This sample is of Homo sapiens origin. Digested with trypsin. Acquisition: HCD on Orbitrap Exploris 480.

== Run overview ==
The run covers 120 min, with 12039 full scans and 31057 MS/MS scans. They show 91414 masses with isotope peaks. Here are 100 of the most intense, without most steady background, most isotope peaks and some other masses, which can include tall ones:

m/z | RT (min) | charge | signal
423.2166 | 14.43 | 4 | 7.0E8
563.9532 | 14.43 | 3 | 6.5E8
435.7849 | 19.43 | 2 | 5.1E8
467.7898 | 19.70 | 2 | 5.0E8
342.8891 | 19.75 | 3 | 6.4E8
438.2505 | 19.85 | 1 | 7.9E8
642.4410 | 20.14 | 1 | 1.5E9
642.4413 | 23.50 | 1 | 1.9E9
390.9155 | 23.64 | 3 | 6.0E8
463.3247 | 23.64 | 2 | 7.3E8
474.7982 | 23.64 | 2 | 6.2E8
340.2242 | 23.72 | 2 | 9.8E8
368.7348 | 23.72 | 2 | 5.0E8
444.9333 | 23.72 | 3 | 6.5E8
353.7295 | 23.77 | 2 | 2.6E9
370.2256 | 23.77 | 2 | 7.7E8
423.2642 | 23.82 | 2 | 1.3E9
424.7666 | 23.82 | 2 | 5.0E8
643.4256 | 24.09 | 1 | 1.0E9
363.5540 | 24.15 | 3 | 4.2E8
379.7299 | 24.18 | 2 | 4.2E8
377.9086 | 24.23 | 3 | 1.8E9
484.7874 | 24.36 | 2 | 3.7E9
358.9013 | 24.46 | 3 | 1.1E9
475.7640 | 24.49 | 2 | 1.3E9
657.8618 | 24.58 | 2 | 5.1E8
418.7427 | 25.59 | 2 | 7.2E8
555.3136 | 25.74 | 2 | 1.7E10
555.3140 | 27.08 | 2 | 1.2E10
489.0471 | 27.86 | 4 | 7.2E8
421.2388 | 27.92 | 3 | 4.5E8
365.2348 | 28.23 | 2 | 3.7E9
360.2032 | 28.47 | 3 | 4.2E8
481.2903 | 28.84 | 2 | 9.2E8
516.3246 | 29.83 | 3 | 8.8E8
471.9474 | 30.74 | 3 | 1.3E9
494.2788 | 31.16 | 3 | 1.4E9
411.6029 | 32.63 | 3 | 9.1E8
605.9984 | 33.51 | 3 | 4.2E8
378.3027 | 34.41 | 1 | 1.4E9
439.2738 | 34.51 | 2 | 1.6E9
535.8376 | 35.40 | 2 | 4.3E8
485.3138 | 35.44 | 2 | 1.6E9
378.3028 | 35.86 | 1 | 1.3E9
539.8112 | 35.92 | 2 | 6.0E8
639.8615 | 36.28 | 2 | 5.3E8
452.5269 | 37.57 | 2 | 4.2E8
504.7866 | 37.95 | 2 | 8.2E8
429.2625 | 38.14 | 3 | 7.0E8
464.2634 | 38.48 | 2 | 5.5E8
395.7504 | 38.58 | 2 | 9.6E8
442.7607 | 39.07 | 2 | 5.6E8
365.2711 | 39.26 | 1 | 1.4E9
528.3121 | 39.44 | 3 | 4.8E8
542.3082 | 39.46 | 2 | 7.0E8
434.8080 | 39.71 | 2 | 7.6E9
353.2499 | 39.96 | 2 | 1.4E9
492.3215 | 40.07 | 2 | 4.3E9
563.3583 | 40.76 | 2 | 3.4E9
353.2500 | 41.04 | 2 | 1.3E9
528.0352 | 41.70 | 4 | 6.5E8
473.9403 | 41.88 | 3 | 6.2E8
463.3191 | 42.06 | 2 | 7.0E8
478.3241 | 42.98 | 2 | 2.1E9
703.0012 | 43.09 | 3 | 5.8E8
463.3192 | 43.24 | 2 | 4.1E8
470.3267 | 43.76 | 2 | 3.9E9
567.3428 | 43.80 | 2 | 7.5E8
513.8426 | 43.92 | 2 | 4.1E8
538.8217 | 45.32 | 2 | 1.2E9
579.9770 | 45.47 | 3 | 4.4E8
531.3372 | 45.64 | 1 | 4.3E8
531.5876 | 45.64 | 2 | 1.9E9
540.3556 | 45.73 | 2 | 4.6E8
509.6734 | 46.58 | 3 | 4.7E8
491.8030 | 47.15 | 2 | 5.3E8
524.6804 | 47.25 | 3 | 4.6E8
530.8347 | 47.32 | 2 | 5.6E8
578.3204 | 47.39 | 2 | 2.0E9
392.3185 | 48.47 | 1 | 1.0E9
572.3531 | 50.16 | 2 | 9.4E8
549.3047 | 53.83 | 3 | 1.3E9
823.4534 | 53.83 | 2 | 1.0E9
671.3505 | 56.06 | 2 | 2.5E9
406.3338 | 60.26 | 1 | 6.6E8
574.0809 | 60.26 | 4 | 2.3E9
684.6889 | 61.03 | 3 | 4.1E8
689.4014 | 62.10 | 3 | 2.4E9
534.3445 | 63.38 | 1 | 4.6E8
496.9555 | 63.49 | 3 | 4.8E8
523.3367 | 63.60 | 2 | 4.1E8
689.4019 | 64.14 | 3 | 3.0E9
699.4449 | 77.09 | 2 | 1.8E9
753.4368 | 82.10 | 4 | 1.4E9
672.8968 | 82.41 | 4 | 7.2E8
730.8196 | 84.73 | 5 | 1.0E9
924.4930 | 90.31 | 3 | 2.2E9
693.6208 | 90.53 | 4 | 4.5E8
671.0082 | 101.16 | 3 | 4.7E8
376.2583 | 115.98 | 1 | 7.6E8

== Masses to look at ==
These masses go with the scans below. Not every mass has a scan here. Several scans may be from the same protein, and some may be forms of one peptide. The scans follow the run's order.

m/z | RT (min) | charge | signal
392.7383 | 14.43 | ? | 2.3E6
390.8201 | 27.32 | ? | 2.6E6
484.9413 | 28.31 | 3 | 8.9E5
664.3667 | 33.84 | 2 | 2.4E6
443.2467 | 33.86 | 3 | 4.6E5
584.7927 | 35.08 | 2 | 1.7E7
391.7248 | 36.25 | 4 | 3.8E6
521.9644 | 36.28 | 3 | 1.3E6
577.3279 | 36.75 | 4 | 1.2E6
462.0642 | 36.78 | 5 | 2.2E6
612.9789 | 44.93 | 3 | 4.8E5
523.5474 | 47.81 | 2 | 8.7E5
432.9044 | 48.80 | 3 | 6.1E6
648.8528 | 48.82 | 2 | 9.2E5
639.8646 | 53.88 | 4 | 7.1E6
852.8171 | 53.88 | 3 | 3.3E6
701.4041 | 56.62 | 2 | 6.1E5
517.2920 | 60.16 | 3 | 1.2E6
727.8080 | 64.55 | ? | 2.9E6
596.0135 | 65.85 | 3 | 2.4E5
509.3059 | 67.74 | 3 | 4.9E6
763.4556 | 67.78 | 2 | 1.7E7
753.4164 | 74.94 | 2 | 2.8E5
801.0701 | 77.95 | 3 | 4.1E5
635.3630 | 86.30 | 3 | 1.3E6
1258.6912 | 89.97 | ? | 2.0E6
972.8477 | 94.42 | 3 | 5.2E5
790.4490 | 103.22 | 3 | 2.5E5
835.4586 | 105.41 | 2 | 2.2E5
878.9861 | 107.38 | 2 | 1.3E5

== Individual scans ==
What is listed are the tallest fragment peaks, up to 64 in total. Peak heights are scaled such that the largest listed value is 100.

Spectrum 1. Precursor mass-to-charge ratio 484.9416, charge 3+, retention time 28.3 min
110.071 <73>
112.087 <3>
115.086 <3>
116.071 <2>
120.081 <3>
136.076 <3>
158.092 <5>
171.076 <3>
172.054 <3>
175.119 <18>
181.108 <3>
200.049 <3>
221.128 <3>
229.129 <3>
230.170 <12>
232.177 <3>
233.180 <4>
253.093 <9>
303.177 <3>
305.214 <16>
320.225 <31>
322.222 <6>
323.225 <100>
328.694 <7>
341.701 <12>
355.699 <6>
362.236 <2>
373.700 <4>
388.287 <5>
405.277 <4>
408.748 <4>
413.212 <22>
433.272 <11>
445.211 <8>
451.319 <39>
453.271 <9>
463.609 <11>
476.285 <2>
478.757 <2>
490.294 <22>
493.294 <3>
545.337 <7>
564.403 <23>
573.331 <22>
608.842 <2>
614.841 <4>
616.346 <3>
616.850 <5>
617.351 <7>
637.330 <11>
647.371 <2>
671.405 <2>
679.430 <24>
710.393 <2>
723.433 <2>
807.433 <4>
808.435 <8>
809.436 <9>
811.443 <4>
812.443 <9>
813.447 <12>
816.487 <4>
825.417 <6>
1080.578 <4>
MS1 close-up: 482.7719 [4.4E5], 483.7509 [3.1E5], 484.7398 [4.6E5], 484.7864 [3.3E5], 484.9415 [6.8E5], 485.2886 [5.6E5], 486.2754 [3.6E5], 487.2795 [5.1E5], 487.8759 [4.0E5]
Candidates:
#1 [TMTpro]-QGM[Oxidation]HDLK[TMTpro]	99%
From: Phosphatidylinositol 3-kinase catalytic subunit type 3 (PIK3C3, Q8NEB9)
Peak identities: 110.071: imm H, 305.214: tag ion, 405.277: a1, 408.748: y4²⁺, 433.272: b1, 445.211: b5²⁺, 451.319: y1, 463.609: prec-CH4SO³⁺, 490.294: b2, 564.403: y2, 573.331: b3-CH4SO, 637.330: b3, 679.430: y3, 710.393: b4-CH4SO, 816.487: y4, 825.417: b5-CH4SO

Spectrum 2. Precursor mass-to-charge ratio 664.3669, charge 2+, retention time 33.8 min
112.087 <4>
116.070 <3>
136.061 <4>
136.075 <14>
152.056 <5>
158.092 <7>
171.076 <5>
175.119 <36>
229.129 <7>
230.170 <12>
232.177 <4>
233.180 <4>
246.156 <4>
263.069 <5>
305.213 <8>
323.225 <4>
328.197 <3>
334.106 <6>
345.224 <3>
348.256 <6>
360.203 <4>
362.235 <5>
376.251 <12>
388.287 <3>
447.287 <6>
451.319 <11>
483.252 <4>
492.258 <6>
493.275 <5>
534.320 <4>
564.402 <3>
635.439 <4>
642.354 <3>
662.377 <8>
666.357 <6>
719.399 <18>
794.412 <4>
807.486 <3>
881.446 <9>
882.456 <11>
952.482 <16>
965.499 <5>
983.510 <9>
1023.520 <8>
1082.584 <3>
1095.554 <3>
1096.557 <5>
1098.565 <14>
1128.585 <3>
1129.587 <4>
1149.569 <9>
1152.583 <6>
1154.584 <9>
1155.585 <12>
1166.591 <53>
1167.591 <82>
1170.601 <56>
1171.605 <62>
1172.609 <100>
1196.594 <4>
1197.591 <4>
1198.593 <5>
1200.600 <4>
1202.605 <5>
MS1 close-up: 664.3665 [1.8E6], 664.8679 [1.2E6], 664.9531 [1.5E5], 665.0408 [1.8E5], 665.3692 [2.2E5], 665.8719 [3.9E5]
Candidates:
#1 [TMTpro]-AASQGYTVAR	99%
From: Protein sel-1 homolog 1 (SEL1L, Q9UBV2)
Peak identities: 112.087: imm R-NH3, 136.075: imm Y, 158.092: y1-NH3, 175.119: y1, 229.129: y2-NH3, 246.156: y2, 305.213: tag ion, 328.197: y3-NH3, 345.224: y3, 348.256: a1, 376.251: b1, 447.287: b2, 534.320: b3, 662.377: b4, 666.357: y6, 719.399: b5, 794.412: y7, 881.446: y8, 882.456: b6, 952.482: y9, 965.499: b7-H2O, 983.510: b7, 1082.584: b8

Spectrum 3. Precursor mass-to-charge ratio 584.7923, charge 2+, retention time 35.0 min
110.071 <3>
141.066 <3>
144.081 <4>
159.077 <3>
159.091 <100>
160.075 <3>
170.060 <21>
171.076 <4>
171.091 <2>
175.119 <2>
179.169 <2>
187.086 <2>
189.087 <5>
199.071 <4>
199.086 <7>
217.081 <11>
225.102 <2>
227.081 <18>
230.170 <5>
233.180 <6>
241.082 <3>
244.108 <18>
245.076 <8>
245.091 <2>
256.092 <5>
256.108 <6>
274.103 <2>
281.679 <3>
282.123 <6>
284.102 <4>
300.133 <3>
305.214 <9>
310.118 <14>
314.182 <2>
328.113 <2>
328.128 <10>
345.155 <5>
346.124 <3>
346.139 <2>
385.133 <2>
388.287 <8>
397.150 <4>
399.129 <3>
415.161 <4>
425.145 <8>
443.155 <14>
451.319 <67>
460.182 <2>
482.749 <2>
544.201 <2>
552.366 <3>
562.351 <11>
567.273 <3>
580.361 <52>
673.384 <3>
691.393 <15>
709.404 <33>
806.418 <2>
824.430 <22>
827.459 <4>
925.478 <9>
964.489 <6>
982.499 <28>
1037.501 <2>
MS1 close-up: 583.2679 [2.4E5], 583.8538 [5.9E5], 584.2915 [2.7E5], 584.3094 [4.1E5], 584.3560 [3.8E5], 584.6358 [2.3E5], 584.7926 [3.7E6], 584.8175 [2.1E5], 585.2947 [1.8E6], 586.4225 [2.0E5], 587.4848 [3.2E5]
Candidates:
#1 WGTDEEK[TMTpro]	99%
From: Annexin A5 (ANXA5, P08758)
Peak identities: 141.066: int(GT-H2O), 159.077: int(GT), 159.091: imm W, 189.087: int(TD-CO), 199.071: int(TD-H2O), 217.081: int(TD), 244.108: b2, 245.076: int(DE), 256.092: int(GTD-H2O), 274.103: int(GTD), 305.214: tag ion, 328.113: int(TDE-H2O), 345.155: b3, 346.124: int(TDE), 451.319: y1, 460.182: b4, 482.749: y6-H2O²⁺, 562.351: y2-H2O, 580.361: y2, 691.393: y3-H2O, 709.404: y3, 806.418: y4-H2O, 824.430: y4, 925.478: y5, 964.489: y6-H2O, 982.499: y6

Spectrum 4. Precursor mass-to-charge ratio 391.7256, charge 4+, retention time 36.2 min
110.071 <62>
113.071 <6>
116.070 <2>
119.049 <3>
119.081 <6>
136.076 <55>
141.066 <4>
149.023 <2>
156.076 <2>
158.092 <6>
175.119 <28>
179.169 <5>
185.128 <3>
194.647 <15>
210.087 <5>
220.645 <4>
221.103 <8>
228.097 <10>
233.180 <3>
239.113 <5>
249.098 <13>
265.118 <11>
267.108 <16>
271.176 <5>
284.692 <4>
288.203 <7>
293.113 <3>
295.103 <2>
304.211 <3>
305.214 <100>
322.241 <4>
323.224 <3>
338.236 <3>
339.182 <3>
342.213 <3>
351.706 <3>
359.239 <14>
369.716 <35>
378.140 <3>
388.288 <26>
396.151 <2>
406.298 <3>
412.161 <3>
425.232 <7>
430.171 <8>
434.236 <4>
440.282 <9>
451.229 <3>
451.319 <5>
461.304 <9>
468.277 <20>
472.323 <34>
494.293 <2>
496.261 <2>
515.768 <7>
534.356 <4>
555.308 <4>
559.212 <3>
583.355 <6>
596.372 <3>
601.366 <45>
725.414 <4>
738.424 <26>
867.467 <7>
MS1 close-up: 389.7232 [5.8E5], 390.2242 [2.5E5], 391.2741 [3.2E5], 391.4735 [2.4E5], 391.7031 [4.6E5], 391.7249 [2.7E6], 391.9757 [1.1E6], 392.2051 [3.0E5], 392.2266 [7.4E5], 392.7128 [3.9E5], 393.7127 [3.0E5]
Candidates:
#1 TK[TMTpro]YEHELALR	99%
From: Keratin, type I cytoskeletal 16 (KRT16, P08779) (or a close relative), a common contaminant
Peak identities: 110.071: imm H, 136.076: imm Y, 158.092: y1-NH3, 175.119: y1, 185.128: int(LA), 239.113: int(EH-CO), 249.098: int(EH-H2O), 265.118: int(YE-CO), 267.108: int(EH), 271.176: y2-NH3, 288.203: y2, 293.113: int(YE), 305.214: tag ion, 342.213: y3-NH3, 359.239: y3, 369.716: y6²⁺, 378.140: int(EHE-H2O), 396.151: int(EHE), 412.161: int(YEH-H2O), 425.232: y7-H2O²⁺, 430.171: int(YEH), 434.236: y7²⁺, 451.229: int(HELA), 472.323: y4, 515.768: y8²⁺, 534.356: b2, 559.212: int(YEHE), 583.355: y5-H2O, 596.372: int(K[TMTpro]Y), 601.366: y5, 725.414: int(K[TMTpro]YE), 738.424: y6, 867.467: y7

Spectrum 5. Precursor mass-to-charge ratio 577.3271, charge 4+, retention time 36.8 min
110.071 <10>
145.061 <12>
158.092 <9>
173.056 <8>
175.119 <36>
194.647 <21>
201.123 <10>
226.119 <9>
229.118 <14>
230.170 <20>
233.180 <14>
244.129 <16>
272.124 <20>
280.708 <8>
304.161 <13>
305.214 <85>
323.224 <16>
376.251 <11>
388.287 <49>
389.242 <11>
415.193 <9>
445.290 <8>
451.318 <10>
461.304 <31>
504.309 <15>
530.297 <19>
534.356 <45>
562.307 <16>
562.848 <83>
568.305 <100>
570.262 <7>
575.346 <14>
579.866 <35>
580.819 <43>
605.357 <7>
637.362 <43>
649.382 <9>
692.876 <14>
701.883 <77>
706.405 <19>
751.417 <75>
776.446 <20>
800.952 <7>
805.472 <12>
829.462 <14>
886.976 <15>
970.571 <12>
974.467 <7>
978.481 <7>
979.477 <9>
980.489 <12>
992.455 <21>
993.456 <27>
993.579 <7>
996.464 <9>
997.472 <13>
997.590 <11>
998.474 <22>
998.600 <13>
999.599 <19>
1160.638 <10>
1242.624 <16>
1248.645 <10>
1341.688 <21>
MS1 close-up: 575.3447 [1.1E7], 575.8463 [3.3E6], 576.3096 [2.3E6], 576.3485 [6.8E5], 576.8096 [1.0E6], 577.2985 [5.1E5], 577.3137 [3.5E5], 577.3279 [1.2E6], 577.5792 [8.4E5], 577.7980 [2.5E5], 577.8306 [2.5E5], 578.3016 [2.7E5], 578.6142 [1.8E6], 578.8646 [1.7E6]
Candidates:
#1 TK[TMTpro]DGVVEITGK[TMTpro]HEER	99%
From: Heat shock protein beta-1 (HSPB1, P04792)
Peak identities: 110.071: imm H, 158.092: y1-NH3, 175.119: y1, 272.124: int(DGV), 304.161: y2, 305.214: tag ion, 415.193: y3-H2O, 530.297: y6²⁺, 534.356: b2, 570.262: y4, 580.819: y7²⁺, 605.357: int(K[TMTpro]DG), 637.362: y8²⁺, 649.382: b3, 692.876: y9-H2O²⁺, 701.883: y9²⁺, 706.405: b4, 751.417: y10²⁺, 800.952: y11²⁺, 805.472: b5, 829.462: y12²⁺, 886.976: y13²⁺, 1160.638: y7

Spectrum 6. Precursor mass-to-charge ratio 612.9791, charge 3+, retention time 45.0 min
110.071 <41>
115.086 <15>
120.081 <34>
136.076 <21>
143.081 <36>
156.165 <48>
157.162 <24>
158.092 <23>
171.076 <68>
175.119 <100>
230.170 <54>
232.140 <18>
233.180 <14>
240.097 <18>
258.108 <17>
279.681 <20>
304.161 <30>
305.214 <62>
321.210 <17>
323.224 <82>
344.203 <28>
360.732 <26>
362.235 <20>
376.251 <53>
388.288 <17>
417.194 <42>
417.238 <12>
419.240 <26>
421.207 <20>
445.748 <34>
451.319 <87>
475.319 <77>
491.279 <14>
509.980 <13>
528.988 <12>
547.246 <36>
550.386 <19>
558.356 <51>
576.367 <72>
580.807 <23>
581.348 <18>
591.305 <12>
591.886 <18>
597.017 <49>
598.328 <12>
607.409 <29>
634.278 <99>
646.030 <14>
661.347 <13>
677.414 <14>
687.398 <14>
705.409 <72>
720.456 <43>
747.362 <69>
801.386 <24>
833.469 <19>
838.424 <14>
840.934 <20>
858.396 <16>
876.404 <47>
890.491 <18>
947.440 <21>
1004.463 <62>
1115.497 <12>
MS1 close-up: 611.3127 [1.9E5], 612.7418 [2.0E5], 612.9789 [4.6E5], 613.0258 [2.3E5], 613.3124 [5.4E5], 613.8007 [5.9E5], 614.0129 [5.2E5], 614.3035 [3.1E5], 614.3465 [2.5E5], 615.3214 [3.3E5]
Candidates:
#1 [TMTpro]-AVTEQGAELSNEER	99%
From: 14-3-3 protein theta (YWHAQ, P27348)
Peak identities: 158.092: y1-NH3, 175.119: y1, 240.097: int(EQ-H2O), 258.108: int(EQ), 304.161: y2, 305.214: tag ion, 376.251: b1, 475.319: b2, 547.246: y4, 558.356: b3-H2O, 576.367: b3, 634.278: y5, 677.414: a4, 687.398: b4-H2O, 705.409: b4, 747.362: y6, 833.469: b5, 858.396: y7-H2O, 876.404: y7, 890.491: b6, 947.440: y8, 1004.463: y9, 1115.497: y10-NH3

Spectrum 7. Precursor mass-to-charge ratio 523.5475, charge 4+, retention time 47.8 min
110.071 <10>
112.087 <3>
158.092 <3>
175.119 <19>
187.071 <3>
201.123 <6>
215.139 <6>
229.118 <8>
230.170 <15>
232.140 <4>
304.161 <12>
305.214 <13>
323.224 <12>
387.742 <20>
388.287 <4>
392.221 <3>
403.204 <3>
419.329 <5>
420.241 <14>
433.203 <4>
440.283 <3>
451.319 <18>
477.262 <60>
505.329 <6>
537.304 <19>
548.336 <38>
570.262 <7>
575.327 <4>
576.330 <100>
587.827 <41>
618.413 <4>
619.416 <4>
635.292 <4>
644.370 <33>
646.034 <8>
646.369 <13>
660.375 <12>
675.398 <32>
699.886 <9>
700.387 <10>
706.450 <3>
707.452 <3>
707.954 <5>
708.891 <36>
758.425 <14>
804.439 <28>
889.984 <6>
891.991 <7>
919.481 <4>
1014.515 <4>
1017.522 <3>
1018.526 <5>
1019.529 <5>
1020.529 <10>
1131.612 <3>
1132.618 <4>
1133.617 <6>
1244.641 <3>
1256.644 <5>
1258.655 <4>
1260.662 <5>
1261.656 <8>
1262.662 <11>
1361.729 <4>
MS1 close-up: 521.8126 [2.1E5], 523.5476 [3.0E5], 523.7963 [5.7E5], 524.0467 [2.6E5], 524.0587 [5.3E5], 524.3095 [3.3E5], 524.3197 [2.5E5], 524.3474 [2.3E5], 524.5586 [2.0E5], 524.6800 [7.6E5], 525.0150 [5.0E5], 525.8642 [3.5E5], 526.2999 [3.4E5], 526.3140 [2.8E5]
Candidates: no peptide assigned

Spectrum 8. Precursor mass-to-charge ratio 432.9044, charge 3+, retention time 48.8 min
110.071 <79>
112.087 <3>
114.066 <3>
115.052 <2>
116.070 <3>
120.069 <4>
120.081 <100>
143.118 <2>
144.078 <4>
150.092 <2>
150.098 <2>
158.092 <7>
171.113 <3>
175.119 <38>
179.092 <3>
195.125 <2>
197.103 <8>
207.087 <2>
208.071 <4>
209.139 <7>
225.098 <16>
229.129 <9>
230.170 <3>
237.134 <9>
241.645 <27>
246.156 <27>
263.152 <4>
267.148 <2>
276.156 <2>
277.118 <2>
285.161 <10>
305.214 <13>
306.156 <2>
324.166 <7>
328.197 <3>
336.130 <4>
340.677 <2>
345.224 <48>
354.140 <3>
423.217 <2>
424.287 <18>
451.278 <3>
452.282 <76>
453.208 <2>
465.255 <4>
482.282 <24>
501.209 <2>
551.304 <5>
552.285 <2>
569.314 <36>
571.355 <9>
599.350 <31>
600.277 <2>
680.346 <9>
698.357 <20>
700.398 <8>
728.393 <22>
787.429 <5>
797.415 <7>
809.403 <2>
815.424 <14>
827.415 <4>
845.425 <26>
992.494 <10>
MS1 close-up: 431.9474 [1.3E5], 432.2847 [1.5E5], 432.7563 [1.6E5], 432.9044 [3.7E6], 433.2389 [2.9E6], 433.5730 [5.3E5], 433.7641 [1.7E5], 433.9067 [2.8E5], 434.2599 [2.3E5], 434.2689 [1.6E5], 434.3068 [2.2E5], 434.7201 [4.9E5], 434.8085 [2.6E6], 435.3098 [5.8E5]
Candidates:
#1 [TMTpro]-FFESHVAR	99%
From: Stromal cell-derived factor 1 (CXCL12, P48061)
Peak identities: 110.071: imm H, 112.087: imm R-NH3, 120.081: imm F, 143.118: int(VA-CO), 158.092: y1-NH3, 171.113: int(VA), 175.119: y1, 197.103: int(SH-CO), 207.087: int(SH-H2O), 209.139: int(HV-CO), 225.098: int(SH), 229.129: y2-NH3, 237.134: int(HV), 241.645: y4²⁺, 246.156: y2, 276.156: y5-H2O²⁺, 277.118: int(FE), 285.161: y5²⁺, 305.214: tag ion, 306.156: int(SHV-H2O), 324.166: int(SHV), 328.197: y3-NH3, 336.130: int(ESH-H2O), 340.677: y6-H2O²⁺, 345.224: y3, 354.140: int(ESH), 423.217: y7²⁺, 424.287: a1, 452.282: b1, 453.208: int(ESHV), 465.255: y4-NH3, 482.282: y4, 501.209: int(FESH), 551.304: y5-H2O, 552.285: y5-NH3, 569.314: y5, 571.355: a2, 599.350: b2, 680.346: y6-H2O, 698.357: y6, 700.398: a3, 728.393: b3, 787.429: a4, 797.415: b4-H2O, 815.424: b4, 827.415: y7-H2O, 845.425: y7

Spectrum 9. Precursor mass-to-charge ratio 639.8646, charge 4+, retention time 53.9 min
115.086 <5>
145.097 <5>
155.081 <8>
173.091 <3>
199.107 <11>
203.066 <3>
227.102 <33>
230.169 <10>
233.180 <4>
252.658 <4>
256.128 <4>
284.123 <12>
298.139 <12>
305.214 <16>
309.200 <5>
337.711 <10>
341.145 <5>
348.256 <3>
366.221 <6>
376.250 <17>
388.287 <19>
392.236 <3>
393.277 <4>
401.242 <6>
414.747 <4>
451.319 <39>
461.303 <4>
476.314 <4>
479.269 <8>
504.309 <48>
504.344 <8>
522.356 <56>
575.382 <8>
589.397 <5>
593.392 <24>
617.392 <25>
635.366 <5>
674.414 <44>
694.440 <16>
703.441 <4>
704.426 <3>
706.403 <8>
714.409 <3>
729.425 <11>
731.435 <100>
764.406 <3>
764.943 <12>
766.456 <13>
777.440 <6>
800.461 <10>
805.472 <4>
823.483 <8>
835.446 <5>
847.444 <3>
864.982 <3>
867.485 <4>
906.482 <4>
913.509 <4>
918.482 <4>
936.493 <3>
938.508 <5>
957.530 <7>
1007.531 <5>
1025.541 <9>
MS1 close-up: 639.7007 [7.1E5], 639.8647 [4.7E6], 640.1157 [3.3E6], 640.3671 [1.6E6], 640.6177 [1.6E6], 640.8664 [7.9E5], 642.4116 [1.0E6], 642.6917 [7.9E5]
Candidates:
#1 [TMTpro]-AQLGGPEAAK[TMTpro]SDETAAK[TMTpro]	99%
From: Heat shock protein beta-1 (HSPB1, P04792)
Peak identities: 145.097: int(TA-CO), 155.081: int(GP), 173.091: int(TA), 199.107: int(PE-CO), 203.066: int(SD), 227.102: int(PE), 284.123: int(GPE), 298.139: int(PEA), 305.214: tag ion, 341.145: int(GGPE), 348.256: a1, 376.250: b1, 451.319: y1, 476.314: a2, 504.309: b2, 504.344: y2-H2O, 522.356: y2, 575.382: y3-H2O, 589.397: a3, 593.392: y3, 617.392: b3, 635.366: prec-H2O⁴⁺, 674.414: b4, 694.440: y4, 703.441: a5, 704.426: int(EAAK[TMTpro]), 706.403: int(AK[TMTpro]SD), 714.409: b5-NH3, 729.425: y8²⁺, 731.435: b5, 764.406: int(K[TMTpro]SDE), 764.943: y9²⁺, 766.456: b10²⁺, 800.461: y10²⁺, 805.472: y5-H2O, 823.483: y5, 864.982: y11²⁺, 867.485: b12²⁺, 913.509: y12²⁺, 938.508: y6, 957.530: b7, 1007.531: y7-H2O, 1025.541: y7

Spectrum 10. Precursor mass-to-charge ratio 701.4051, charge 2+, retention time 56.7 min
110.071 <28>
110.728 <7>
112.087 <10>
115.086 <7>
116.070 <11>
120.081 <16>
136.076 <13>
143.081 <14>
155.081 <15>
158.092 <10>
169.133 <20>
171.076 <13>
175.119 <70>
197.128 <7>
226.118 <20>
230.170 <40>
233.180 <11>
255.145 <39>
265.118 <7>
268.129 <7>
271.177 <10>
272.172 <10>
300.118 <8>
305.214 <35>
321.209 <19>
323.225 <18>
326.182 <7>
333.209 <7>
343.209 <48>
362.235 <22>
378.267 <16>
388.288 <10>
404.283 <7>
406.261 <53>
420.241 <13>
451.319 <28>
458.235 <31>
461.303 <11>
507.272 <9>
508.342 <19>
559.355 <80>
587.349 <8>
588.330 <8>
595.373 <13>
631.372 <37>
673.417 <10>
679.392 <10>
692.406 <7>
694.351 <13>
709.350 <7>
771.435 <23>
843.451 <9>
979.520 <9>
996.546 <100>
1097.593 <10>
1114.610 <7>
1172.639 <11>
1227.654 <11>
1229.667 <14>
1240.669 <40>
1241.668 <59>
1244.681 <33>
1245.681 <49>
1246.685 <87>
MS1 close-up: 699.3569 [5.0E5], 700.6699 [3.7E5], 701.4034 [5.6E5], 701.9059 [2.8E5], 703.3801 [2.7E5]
Candidates:
#1 [TMTpro]-TPQPDSALIR	95%
From: Protoporphyrinogen oxidase (PPOX, P50336)
Peak identities: 112.087: imm R-NH3, 158.092: y1-NH3, 175.119: y1, 271.177: y2-NH3, 300.118: int(PDS), 305.214: tag ion, 378.267: a1, 406.261: b1, 559.355: y5, 631.372: b3, 771.435: y7, 843.451: b5, 979.520: y9-NH3, 996.546: y9, 1114.610: b8

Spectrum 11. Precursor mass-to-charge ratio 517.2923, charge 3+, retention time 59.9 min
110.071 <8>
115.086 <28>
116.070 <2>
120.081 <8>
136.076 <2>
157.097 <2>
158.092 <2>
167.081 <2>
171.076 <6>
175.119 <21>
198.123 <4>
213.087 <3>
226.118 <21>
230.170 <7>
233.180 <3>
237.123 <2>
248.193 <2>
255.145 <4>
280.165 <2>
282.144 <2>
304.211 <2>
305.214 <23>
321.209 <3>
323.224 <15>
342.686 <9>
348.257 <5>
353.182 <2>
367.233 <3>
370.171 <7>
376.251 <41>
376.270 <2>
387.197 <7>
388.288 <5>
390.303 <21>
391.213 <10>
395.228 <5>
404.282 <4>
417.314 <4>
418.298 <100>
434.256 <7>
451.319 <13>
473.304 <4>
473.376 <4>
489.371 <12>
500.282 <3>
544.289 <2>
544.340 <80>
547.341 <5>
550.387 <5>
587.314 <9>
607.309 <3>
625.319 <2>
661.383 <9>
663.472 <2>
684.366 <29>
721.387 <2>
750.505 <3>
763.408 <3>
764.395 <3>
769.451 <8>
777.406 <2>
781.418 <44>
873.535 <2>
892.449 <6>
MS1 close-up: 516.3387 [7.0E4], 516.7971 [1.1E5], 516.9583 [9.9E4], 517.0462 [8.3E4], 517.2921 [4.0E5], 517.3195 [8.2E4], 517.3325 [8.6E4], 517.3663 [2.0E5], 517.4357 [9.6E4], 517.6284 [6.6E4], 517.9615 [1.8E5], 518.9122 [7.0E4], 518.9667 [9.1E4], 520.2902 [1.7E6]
Candidates:
#1 [TMTpro]-APAPQPPSLPDR	99%
From: Isoform 2 of Synaptopodin (SYNPO, Q8N3V7-2) (or a close relative)
Peak identities: 158.092: y1-NH3, 175.119: y1, 198.123: int(PQ-CO), 213.087: int(PD), 226.118: int(PQ), 282.144: int(PPS), 305.214: tag ion, 342.686: y6²⁺, 348.257: a1, 370.171: y3-NH3, 376.251: b1, 387.197: y3, 391.213: y7²⁺, 395.228: int(PPSL), 473.304: b2, 500.282: y4, 544.340: b3, 587.314: y5, 607.309: int(PPSLPD), 684.366: y6, 763.408: y7-H2O, 764.395: y7-NH3, 769.451: b5, 781.418: y7, 892.449: y8-NH3

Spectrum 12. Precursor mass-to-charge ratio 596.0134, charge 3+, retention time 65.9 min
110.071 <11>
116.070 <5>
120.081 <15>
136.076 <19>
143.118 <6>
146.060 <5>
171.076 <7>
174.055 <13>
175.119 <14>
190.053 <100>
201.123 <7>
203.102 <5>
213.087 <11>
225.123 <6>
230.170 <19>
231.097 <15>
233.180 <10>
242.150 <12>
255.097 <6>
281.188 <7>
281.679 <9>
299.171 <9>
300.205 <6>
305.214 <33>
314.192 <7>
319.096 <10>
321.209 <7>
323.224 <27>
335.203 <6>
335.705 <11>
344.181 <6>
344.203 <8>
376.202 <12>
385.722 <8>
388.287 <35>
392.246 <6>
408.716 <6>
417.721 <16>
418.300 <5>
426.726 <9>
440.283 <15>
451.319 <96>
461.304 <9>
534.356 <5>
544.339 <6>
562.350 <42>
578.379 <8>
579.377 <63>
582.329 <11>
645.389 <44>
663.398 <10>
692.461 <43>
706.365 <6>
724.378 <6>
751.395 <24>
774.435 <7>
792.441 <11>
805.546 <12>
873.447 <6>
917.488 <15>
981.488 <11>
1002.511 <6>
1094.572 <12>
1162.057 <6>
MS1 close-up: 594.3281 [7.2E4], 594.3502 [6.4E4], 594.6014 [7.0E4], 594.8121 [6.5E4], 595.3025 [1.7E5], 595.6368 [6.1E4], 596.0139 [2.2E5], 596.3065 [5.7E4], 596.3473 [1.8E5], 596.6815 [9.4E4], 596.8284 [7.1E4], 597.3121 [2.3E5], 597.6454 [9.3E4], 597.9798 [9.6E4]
Candidates:
#1 [Acetyl]-M[Oxidation]EK[TMTpro]TELIQK[TMTpro]	99%
From: 14-3-3 protein theta (YWHAQ, P27348)
Peak identities: 190.053: b1, 203.102: int(TE-CO), 213.087: int(TE-H2O), 231.097: int(TE), 242.150: int(IQ), 255.097: b2-CH4SO, 281.679: y2-NH3²⁺, 305.214: tag ion, 319.096: b2, 344.181: int(TEL), 376.202: b3²⁺, 417.721: b4-H2O²⁺, 426.726: b4²⁺, 451.319: y1, 534.356: int(K[TMTpro]T), 562.350: y2-NH3, 579.377: y2, 645.389: int(EK[TMTpro]T-H2O), 663.398: int(EK[TMTpro]T), 692.461: y3, 751.395: b3, 792.441: int(EK[TMTpro]TE), 805.546: y4, 917.488: b5-CH4SO, 981.488: b5, 1094.572: b6

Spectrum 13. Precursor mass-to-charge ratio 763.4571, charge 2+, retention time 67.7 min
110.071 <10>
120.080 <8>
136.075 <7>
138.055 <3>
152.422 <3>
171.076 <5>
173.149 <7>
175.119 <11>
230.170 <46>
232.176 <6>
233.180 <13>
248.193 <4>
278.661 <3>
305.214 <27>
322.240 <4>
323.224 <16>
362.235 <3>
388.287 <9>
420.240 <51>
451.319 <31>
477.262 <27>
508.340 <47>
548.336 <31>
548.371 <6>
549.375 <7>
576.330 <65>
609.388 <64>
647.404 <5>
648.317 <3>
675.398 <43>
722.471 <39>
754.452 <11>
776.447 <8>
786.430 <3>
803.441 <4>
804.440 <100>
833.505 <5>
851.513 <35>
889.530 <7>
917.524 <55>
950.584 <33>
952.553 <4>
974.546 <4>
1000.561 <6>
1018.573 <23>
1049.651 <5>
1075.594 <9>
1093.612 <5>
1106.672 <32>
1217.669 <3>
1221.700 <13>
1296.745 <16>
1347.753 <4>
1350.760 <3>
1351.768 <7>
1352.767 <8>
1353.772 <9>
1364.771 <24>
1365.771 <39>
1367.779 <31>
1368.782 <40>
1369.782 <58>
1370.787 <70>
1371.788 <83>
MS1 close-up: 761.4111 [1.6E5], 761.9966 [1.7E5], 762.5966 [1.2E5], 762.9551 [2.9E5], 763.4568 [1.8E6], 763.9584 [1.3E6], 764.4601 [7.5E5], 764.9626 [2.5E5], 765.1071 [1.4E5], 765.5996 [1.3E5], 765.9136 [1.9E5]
Candidates:
#1 [TMTpro]-DGVVEITGK[TMTpro]	99%
From: Heat shock protein beta-1 (HSPB1, P04792)
Peak identities: 305.214: tag ion, 420.240: b1, 451.319: y1, 477.262: b2, 508.340: y2, 548.336: a3, 576.330: b3, 609.388: y3, 647.404: a4, 675.398: b4, 722.471: y4, 754.452: prec-H2O²⁺, 776.447: a5, 786.430: b5-H2O, 804.440: b5, 833.505: y5-H2O, 851.513: y5, 889.530: a6, 917.524: b6, 950.584: y6, 1000.561: b7-H2O, 1018.573: b7, 1049.651: y7, 1075.594: b8, 1106.672: y8

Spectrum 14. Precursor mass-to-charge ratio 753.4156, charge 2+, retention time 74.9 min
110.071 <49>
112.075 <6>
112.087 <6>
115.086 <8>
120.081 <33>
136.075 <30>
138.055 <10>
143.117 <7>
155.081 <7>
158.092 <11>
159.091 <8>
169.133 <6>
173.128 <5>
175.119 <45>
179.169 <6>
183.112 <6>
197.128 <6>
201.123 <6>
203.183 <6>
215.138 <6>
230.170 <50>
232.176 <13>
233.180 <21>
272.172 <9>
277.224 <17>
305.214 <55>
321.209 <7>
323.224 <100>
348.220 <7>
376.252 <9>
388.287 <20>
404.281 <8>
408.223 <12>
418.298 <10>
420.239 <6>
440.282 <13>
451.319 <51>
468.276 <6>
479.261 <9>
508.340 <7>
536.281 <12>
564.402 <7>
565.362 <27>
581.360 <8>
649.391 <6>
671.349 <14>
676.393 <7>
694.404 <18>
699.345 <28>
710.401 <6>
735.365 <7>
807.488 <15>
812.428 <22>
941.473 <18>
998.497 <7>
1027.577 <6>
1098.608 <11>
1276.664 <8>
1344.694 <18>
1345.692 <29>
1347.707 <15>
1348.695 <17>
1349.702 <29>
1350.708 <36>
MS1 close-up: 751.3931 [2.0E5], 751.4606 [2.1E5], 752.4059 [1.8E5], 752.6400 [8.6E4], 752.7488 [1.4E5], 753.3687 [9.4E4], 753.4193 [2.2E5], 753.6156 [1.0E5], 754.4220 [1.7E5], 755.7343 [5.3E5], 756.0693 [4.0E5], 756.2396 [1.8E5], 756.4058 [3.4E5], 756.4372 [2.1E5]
Candidates:
#1 [TMTpro]-LFEC[Carbamidomethyl]SNK[TMTpro]	95%
From: Villin-1 (VIL1, P09327) (or a close relative)
Peak identities: 120.081: imm F, 305.214: tag ion, 418.298: b1, 451.319: y1, 565.362: b2, 676.393: b3-H2O, 694.404: b3, 812.428: y4, 941.473: b5

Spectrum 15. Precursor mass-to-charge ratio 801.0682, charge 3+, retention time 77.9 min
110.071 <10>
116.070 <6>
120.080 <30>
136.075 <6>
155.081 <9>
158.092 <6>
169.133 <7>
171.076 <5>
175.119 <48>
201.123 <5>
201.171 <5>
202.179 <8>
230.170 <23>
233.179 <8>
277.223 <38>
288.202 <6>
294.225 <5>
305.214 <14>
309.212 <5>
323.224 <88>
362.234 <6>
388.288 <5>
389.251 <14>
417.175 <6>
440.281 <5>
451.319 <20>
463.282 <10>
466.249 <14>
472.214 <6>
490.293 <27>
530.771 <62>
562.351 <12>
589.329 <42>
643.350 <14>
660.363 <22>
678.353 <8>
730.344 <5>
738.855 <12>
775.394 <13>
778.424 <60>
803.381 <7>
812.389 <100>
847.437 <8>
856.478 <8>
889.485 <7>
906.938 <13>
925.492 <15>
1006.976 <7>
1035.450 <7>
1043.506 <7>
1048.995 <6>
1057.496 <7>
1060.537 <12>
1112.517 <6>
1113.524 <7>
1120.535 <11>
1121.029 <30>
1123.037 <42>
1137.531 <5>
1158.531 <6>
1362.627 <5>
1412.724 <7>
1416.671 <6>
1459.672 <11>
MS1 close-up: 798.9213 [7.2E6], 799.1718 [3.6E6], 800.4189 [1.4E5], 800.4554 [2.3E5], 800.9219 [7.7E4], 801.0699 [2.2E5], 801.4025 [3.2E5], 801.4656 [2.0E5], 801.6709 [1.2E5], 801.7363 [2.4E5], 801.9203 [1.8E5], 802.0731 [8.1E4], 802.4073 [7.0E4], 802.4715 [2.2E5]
Candidates:
#1 [TMTpro]-GTVTDFPGFDERADAETLR	99%
From: Annexin A5 (ANXA5, P08758)
Peak identities: 120.080: imm F, 155.081: int(PG), 158.092: y1-NH3, 175.119: y1, 201.123: int(TV), 288.202: y2, 305.214: tag ion, 362.234: b1, 389.251: y3, 417.175: int(DFPG), 463.282: b2, 466.249: y8²⁺, 472.214: int(DERA), 530.771: y9²⁺, 562.351: b3, 589.329: y5, 730.344: y13-NH3²⁺, 738.855: y13²⁺, 775.394: y7, 778.424: b5, 803.381: y14-H2O²⁺, 812.389: y14²⁺, 906.938: b14²⁺, 925.492: b6, 1006.976: b16²⁺, 1043.506: y9-NH3, 1048.995: b17-NH3²⁺, 1057.496: b17²⁺, 1060.537: y9, 1158.531: y10-NH3, 1362.627: y12-NH3, 1459.672: y13-NH3

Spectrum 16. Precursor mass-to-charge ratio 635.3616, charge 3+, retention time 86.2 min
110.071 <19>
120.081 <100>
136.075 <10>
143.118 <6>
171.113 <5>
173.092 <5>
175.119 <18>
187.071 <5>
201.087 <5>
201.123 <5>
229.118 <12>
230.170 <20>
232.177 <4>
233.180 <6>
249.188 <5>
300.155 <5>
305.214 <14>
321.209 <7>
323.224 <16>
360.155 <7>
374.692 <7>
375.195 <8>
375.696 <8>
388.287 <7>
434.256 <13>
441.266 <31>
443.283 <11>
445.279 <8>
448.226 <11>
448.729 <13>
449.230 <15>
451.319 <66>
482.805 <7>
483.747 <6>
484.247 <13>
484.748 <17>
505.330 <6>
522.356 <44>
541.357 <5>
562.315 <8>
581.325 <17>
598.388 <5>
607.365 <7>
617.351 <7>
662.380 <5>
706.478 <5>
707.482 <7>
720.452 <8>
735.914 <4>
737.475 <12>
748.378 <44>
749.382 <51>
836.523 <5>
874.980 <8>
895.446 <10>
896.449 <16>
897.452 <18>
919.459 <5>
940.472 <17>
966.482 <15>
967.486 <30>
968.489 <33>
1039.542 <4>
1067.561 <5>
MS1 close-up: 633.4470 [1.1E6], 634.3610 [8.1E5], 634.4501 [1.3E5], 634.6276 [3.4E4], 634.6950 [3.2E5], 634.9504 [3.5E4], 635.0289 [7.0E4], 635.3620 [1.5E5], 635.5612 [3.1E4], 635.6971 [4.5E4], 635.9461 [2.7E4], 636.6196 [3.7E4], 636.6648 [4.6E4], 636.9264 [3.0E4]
Candidates:
#1 [TMTpro]-EFPFDVQPVPLRR	99%
From: Axin interactor, dorsalization-associated protein (AIDA, Q96BJ3)
Peak identities: 120.081: imm F, 175.119: y1, 305.214: tag ion, 360.155: int(PFD), 434.256: b1, 482.805: y8²⁺, 541.357: y4, 581.325: b2, 662.380: y11²⁺, 720.452: y6-NH3, 735.914: y12²⁺, 737.475: y6, 940.472: b5, 1039.542: b6

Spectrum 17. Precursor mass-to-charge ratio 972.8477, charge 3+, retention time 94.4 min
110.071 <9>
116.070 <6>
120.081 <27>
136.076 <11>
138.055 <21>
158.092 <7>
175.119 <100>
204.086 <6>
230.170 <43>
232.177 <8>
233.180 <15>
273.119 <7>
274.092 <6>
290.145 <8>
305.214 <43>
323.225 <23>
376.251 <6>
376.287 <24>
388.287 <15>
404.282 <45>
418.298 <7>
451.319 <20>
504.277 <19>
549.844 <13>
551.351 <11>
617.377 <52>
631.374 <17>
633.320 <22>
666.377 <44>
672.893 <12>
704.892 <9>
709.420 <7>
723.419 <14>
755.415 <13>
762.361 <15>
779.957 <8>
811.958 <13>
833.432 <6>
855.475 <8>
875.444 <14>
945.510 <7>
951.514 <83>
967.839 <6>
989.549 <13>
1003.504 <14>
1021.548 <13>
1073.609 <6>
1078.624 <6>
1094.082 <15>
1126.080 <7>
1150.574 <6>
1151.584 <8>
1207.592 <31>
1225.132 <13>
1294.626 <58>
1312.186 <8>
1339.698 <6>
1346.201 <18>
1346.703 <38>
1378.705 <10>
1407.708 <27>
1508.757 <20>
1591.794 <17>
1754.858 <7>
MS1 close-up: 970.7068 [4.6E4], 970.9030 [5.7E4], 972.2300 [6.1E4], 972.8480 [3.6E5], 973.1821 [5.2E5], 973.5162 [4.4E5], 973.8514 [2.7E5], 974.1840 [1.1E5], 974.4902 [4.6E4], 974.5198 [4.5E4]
Candidates:
#1 [TMTpro]-VFDK[TMTpro]YM[Oxidation]TISGFQIEETIDR	99%
From: Annexin A5 (ANXA5, P08758)
Peak identities: 120.081: imm F, 136.076: imm Y, 158.092: y1-NH3, 175.119: y1, 273.119: y2-NH3, 290.145: y2, 305.214: tag ion, 376.287: a1, 404.282: b1, 504.277: y4, 549.844: b4²⁺, 551.351: b2, 631.374: b5²⁺, 633.320: y5, 666.377: b3, 704.892: b6²⁺, 755.415: b7²⁺, 762.361: y6, 811.958: b8²⁺, 855.475: b9²⁺, 875.444: y7, 951.514: prec-CH4SO³⁺, 1003.504: y8, 1021.548: b12²⁺, 1094.082: y16-CH4SO²⁺, 1126.080: y16²⁺, 1150.574: y9, 1151.584: y9+i, 1207.592: y10, 1294.626: y11, 1407.708: y12, 1508.757: y13, 1591.794: y14-CH4SO, 1754.858: y15-CH4SO

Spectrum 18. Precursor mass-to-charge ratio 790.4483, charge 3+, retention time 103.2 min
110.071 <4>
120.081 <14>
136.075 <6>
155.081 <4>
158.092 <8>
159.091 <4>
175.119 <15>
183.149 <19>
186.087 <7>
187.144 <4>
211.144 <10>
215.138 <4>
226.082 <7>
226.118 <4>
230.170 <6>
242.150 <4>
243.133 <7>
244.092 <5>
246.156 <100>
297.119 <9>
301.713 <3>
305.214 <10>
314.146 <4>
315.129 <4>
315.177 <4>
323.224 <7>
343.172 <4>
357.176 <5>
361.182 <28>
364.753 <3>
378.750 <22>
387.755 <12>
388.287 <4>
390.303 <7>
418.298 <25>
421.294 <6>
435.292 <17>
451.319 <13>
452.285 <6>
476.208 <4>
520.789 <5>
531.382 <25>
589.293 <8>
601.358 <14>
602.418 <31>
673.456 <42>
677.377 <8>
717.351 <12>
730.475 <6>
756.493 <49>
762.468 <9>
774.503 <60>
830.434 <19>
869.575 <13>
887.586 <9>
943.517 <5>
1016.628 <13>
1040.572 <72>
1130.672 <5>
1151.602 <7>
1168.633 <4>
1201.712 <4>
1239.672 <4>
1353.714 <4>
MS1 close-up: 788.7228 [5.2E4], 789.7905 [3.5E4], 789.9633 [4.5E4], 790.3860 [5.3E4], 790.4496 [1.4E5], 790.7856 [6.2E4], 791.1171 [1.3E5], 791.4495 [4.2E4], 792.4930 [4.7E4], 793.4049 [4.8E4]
Candidates:
#1 [TMTpro]-IIAATIENAQPILQIDN[Deamidated]AR	99%
From: Keratin, type I cytoskeletal 16 (KRT16, P08779) (or a close relative), a common contaminant
Peak identities: 158.092: y1-NH3, 175.119: y1, 183.149: int(PI-CO), 186.087: int(NA), 187.144: int(TI-CO), 211.144: int(PI), 215.138: int(TI), 226.082: int(EN-H2O), 226.118: int(QP), 242.150: int(LQ), 243.133: int(IE), 244.092: int(EN), 246.156: y2, 297.119: int(ENA-H2O), 305.214: tag ion, 314.146: int(NAQ), 315.129: int(ENA), 343.172: y3-H2O, 357.176: int(IEN), 361.182: y3, 390.303: a1, 418.298: b1, 452.285: int(QPIL), 476.208: y4, 520.789: y9²⁺, 531.382: b2, 589.293: y5, 602.418: b3, 673.456: b4, 717.351: y6, 756.493: b5-H2O, 774.503: b5, 830.434: y7, 869.575: b6-H2O, 887.586: b6, 943.517: y8, 1016.628: b7, 1040.572: y9, 1130.672: b8, 1151.602: y10-NH3, 1168.633: y10, 1201.712: b9, 1239.672: y11, 1353.714: y12

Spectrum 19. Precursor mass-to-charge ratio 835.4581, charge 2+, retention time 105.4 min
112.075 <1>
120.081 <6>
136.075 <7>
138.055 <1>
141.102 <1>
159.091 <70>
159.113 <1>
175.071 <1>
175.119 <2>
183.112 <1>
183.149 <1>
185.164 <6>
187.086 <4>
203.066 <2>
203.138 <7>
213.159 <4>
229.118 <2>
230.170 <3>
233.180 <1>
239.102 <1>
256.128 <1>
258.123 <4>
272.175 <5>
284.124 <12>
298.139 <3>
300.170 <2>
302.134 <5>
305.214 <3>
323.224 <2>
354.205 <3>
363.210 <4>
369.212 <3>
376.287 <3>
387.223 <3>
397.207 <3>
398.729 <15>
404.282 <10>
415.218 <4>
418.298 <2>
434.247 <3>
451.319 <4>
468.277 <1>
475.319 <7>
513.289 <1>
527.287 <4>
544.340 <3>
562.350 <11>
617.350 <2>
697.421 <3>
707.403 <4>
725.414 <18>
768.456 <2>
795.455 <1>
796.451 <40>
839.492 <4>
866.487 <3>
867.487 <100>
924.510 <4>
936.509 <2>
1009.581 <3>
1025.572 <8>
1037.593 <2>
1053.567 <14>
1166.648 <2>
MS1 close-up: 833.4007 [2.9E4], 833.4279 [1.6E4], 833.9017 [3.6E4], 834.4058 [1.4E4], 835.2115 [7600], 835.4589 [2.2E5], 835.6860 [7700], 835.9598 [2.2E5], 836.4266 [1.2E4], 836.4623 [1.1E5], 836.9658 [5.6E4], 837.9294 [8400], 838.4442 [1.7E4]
Candidates:
#1 [TMTpro]-VASYAAWIDSVLA	99%
From: Complement factor D (CFD, P00746)
Peak identities: 136.075: imm Y, 159.091: imm W, 175.071: int(DS-CO), 185.164: int(VL-CO), 203.066: int(DS), 203.138: y2, 213.159: int(VL), 229.118: int(ID), 258.123: int(AW), 272.175: int(WI-CO), 284.124: int(DSV-H2O), 300.170: int(WI), 302.134: int(DSV), 305.214: tag ion, 376.287: a1, 404.282: b1, 415.218: int(IDSV), 475.319: b2, 544.340: b3-H2O, 562.350: b3, 617.350: y6, 697.421: a4, 707.403: b4-H2O, 725.414: b4, 768.456: a5, 796.451: b5, 839.492: a6, 867.487: b6, 1025.572: a7, 1053.567: b7, 1166.648: b8

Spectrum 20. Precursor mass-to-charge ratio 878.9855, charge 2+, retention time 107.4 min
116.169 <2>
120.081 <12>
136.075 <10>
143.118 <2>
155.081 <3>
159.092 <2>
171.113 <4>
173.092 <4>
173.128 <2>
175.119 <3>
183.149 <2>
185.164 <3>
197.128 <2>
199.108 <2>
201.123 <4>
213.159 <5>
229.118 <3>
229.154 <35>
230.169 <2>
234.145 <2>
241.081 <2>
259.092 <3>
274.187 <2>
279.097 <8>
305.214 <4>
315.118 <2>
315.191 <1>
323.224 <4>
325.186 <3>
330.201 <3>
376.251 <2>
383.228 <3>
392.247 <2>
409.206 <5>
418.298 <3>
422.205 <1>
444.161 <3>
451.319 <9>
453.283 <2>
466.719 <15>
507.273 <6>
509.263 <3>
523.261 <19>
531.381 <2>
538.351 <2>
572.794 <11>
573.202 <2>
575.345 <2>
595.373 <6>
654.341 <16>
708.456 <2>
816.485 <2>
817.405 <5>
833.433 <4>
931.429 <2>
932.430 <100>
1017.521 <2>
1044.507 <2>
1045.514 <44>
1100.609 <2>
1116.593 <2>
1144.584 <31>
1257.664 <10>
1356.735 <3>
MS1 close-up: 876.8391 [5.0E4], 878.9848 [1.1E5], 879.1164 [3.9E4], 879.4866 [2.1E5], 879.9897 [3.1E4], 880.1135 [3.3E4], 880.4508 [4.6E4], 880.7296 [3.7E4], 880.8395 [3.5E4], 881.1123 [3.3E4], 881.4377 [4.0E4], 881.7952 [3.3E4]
Candidates:
#1 [TMTpro]-SDFYDIVLVATPL	99%
From: Prenylcysteine oxidase 1 (PCYOX1, Q9UHG3)
Peak identities: 120.081: imm F, 136.075: imm Y, 143.118: int(VA-CO), 155.081: int(AT-H2O), 171.113: int(VA), 173.092: int(AT), 185.164: int(IV-CO), 199.108: int(TP), 201.123: int(DI-CO), 213.159: int(IV), 229.118: int(DI), 229.154: y2, 279.097: int(YD), 305.214: tag ion, 330.201: y3, 383.228: y4-H2O, 392.247: b1, 507.273: b2, 654.341: b3, 817.405: b4, 932.430: b5, 1017.521: a6, 1045.514: b6, 1116.593: a7, 1144.584: b7, 1257.664: b8, 1356.735: b9

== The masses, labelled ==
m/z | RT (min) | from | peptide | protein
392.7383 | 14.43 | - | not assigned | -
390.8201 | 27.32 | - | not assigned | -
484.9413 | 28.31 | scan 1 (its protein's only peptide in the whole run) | [TMTpro]-QGM[Oxidation]HDLK[TMTpro] | PIK3C3 (rests on one peptide)
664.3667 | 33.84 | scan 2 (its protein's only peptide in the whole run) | [TMTpro]-AASQGYTVAR | SEL1L (rests on one peptide)
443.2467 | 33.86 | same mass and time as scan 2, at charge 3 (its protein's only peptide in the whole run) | [TMTpro]-AASQGYTVAR | SEL1L (rests on one peptide)
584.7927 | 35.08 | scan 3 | WGTDEEK[TMTpro] | ANXA5
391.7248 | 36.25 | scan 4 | TK[TMTpro]YEHELALR | KRT16 (or a close relative), a contaminant
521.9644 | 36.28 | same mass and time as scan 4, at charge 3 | TK[TMTpro]YEHELALR | KRT16 (or a close relative), a contaminant
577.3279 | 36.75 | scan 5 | TK[TMTpro]DGVVEITGK[TMTpro]HEER | HSPB1
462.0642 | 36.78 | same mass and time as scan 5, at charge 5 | TK[TMTpro]DGVVEITGK[TMTpro]HEER | HSPB1
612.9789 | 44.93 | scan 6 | [TMTpro]-AVTEQGAELSNEER | YWHAQ
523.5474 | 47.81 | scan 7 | not assigned | -
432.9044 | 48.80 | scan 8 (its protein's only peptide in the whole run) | [TMTpro]-FFESHVAR | CXCL12 (rests on one peptide)
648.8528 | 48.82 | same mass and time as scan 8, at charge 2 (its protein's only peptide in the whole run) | [TMTpro]-FFESHVAR | CXCL12 (rests on one peptide)
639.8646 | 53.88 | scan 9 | [TMTpro]-AQLGGPEAAK[TMTpro]SDETAAK[TMTpro] | HSPB1
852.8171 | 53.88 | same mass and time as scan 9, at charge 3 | [TMTpro]-AQLGGPEAAK[TMTpro]SDETAAK[TMTpro] | HSPB1
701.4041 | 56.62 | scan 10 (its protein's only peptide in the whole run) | [TMTpro]-TPQPDSALIR | PPOX (rests on one peptide)
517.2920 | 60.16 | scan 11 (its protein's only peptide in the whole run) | [TMTpro]-APAPQPPSLPDR | SYNPO (or a close relative) (rests on one peptide)
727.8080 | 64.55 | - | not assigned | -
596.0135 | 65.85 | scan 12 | [Acetyl]-M[Oxidation]EK[TMTpro]TELIQK[TMTpro] | YWHAQ
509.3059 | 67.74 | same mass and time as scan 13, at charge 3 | [TMTpro]-DGVVEITGK[TMTpro] | HSPB1
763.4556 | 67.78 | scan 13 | [TMTpro]-DGVVEITGK[TMTpro] | HSPB1
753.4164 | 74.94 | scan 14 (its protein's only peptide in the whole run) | [TMTpro]-LFEC[Carbamidomethyl]SNK[TMTpro] | VIL1 (or a close relative) (rests on one peptide)
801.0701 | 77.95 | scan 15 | [TMTpro]-GTVTDFPGFDERADAETLR | ANXA5
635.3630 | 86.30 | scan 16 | [TMTpro]-EFPFDVQPVPLRR | AIDA
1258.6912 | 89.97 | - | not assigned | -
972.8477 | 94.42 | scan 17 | [TMTpro]-VFDK[TMTpro]YM[Oxidation]TISGFQIEETIDR | ANXA5
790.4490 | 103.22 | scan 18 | [TMTpro]-IIAATIENAQPILQIDN[Deamidated]AR | KRT16 (or a close relative), a contaminant
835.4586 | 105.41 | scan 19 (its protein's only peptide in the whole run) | [TMTpro]-VASYAAWIDSVLA | CFD (rests on one peptide)
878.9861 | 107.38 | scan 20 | [TMTpro]-SDFYDIVLVATPL | PCYOX1

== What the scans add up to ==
- Scans 3, 15 and 17: 3 peptides of Annexin A5 (ANXA5, P08758). These scans cover residues 7-25, 187-193 and 209-227 of its 320 residues.
- Scans 4 and 18: 2 peptides of Keratin, type I cytoskeletal 16 (KRT16, P08779), a common contaminant. These scans cover residues 178-196 and 204-213 of its 473 residues.
- Scans 5, 9 and 13: 3 peptides of Heat shock protein beta-1 (HSPB1, P04792). These scans cover residues 113-127 and 189-205 of its 205 residues.
- Scans 6 and 12: 2 peptides of 14-3-3 protein theta (YWHAQ, P27348). These scans cover residues 1-9 and 28-41 of its 245 residues.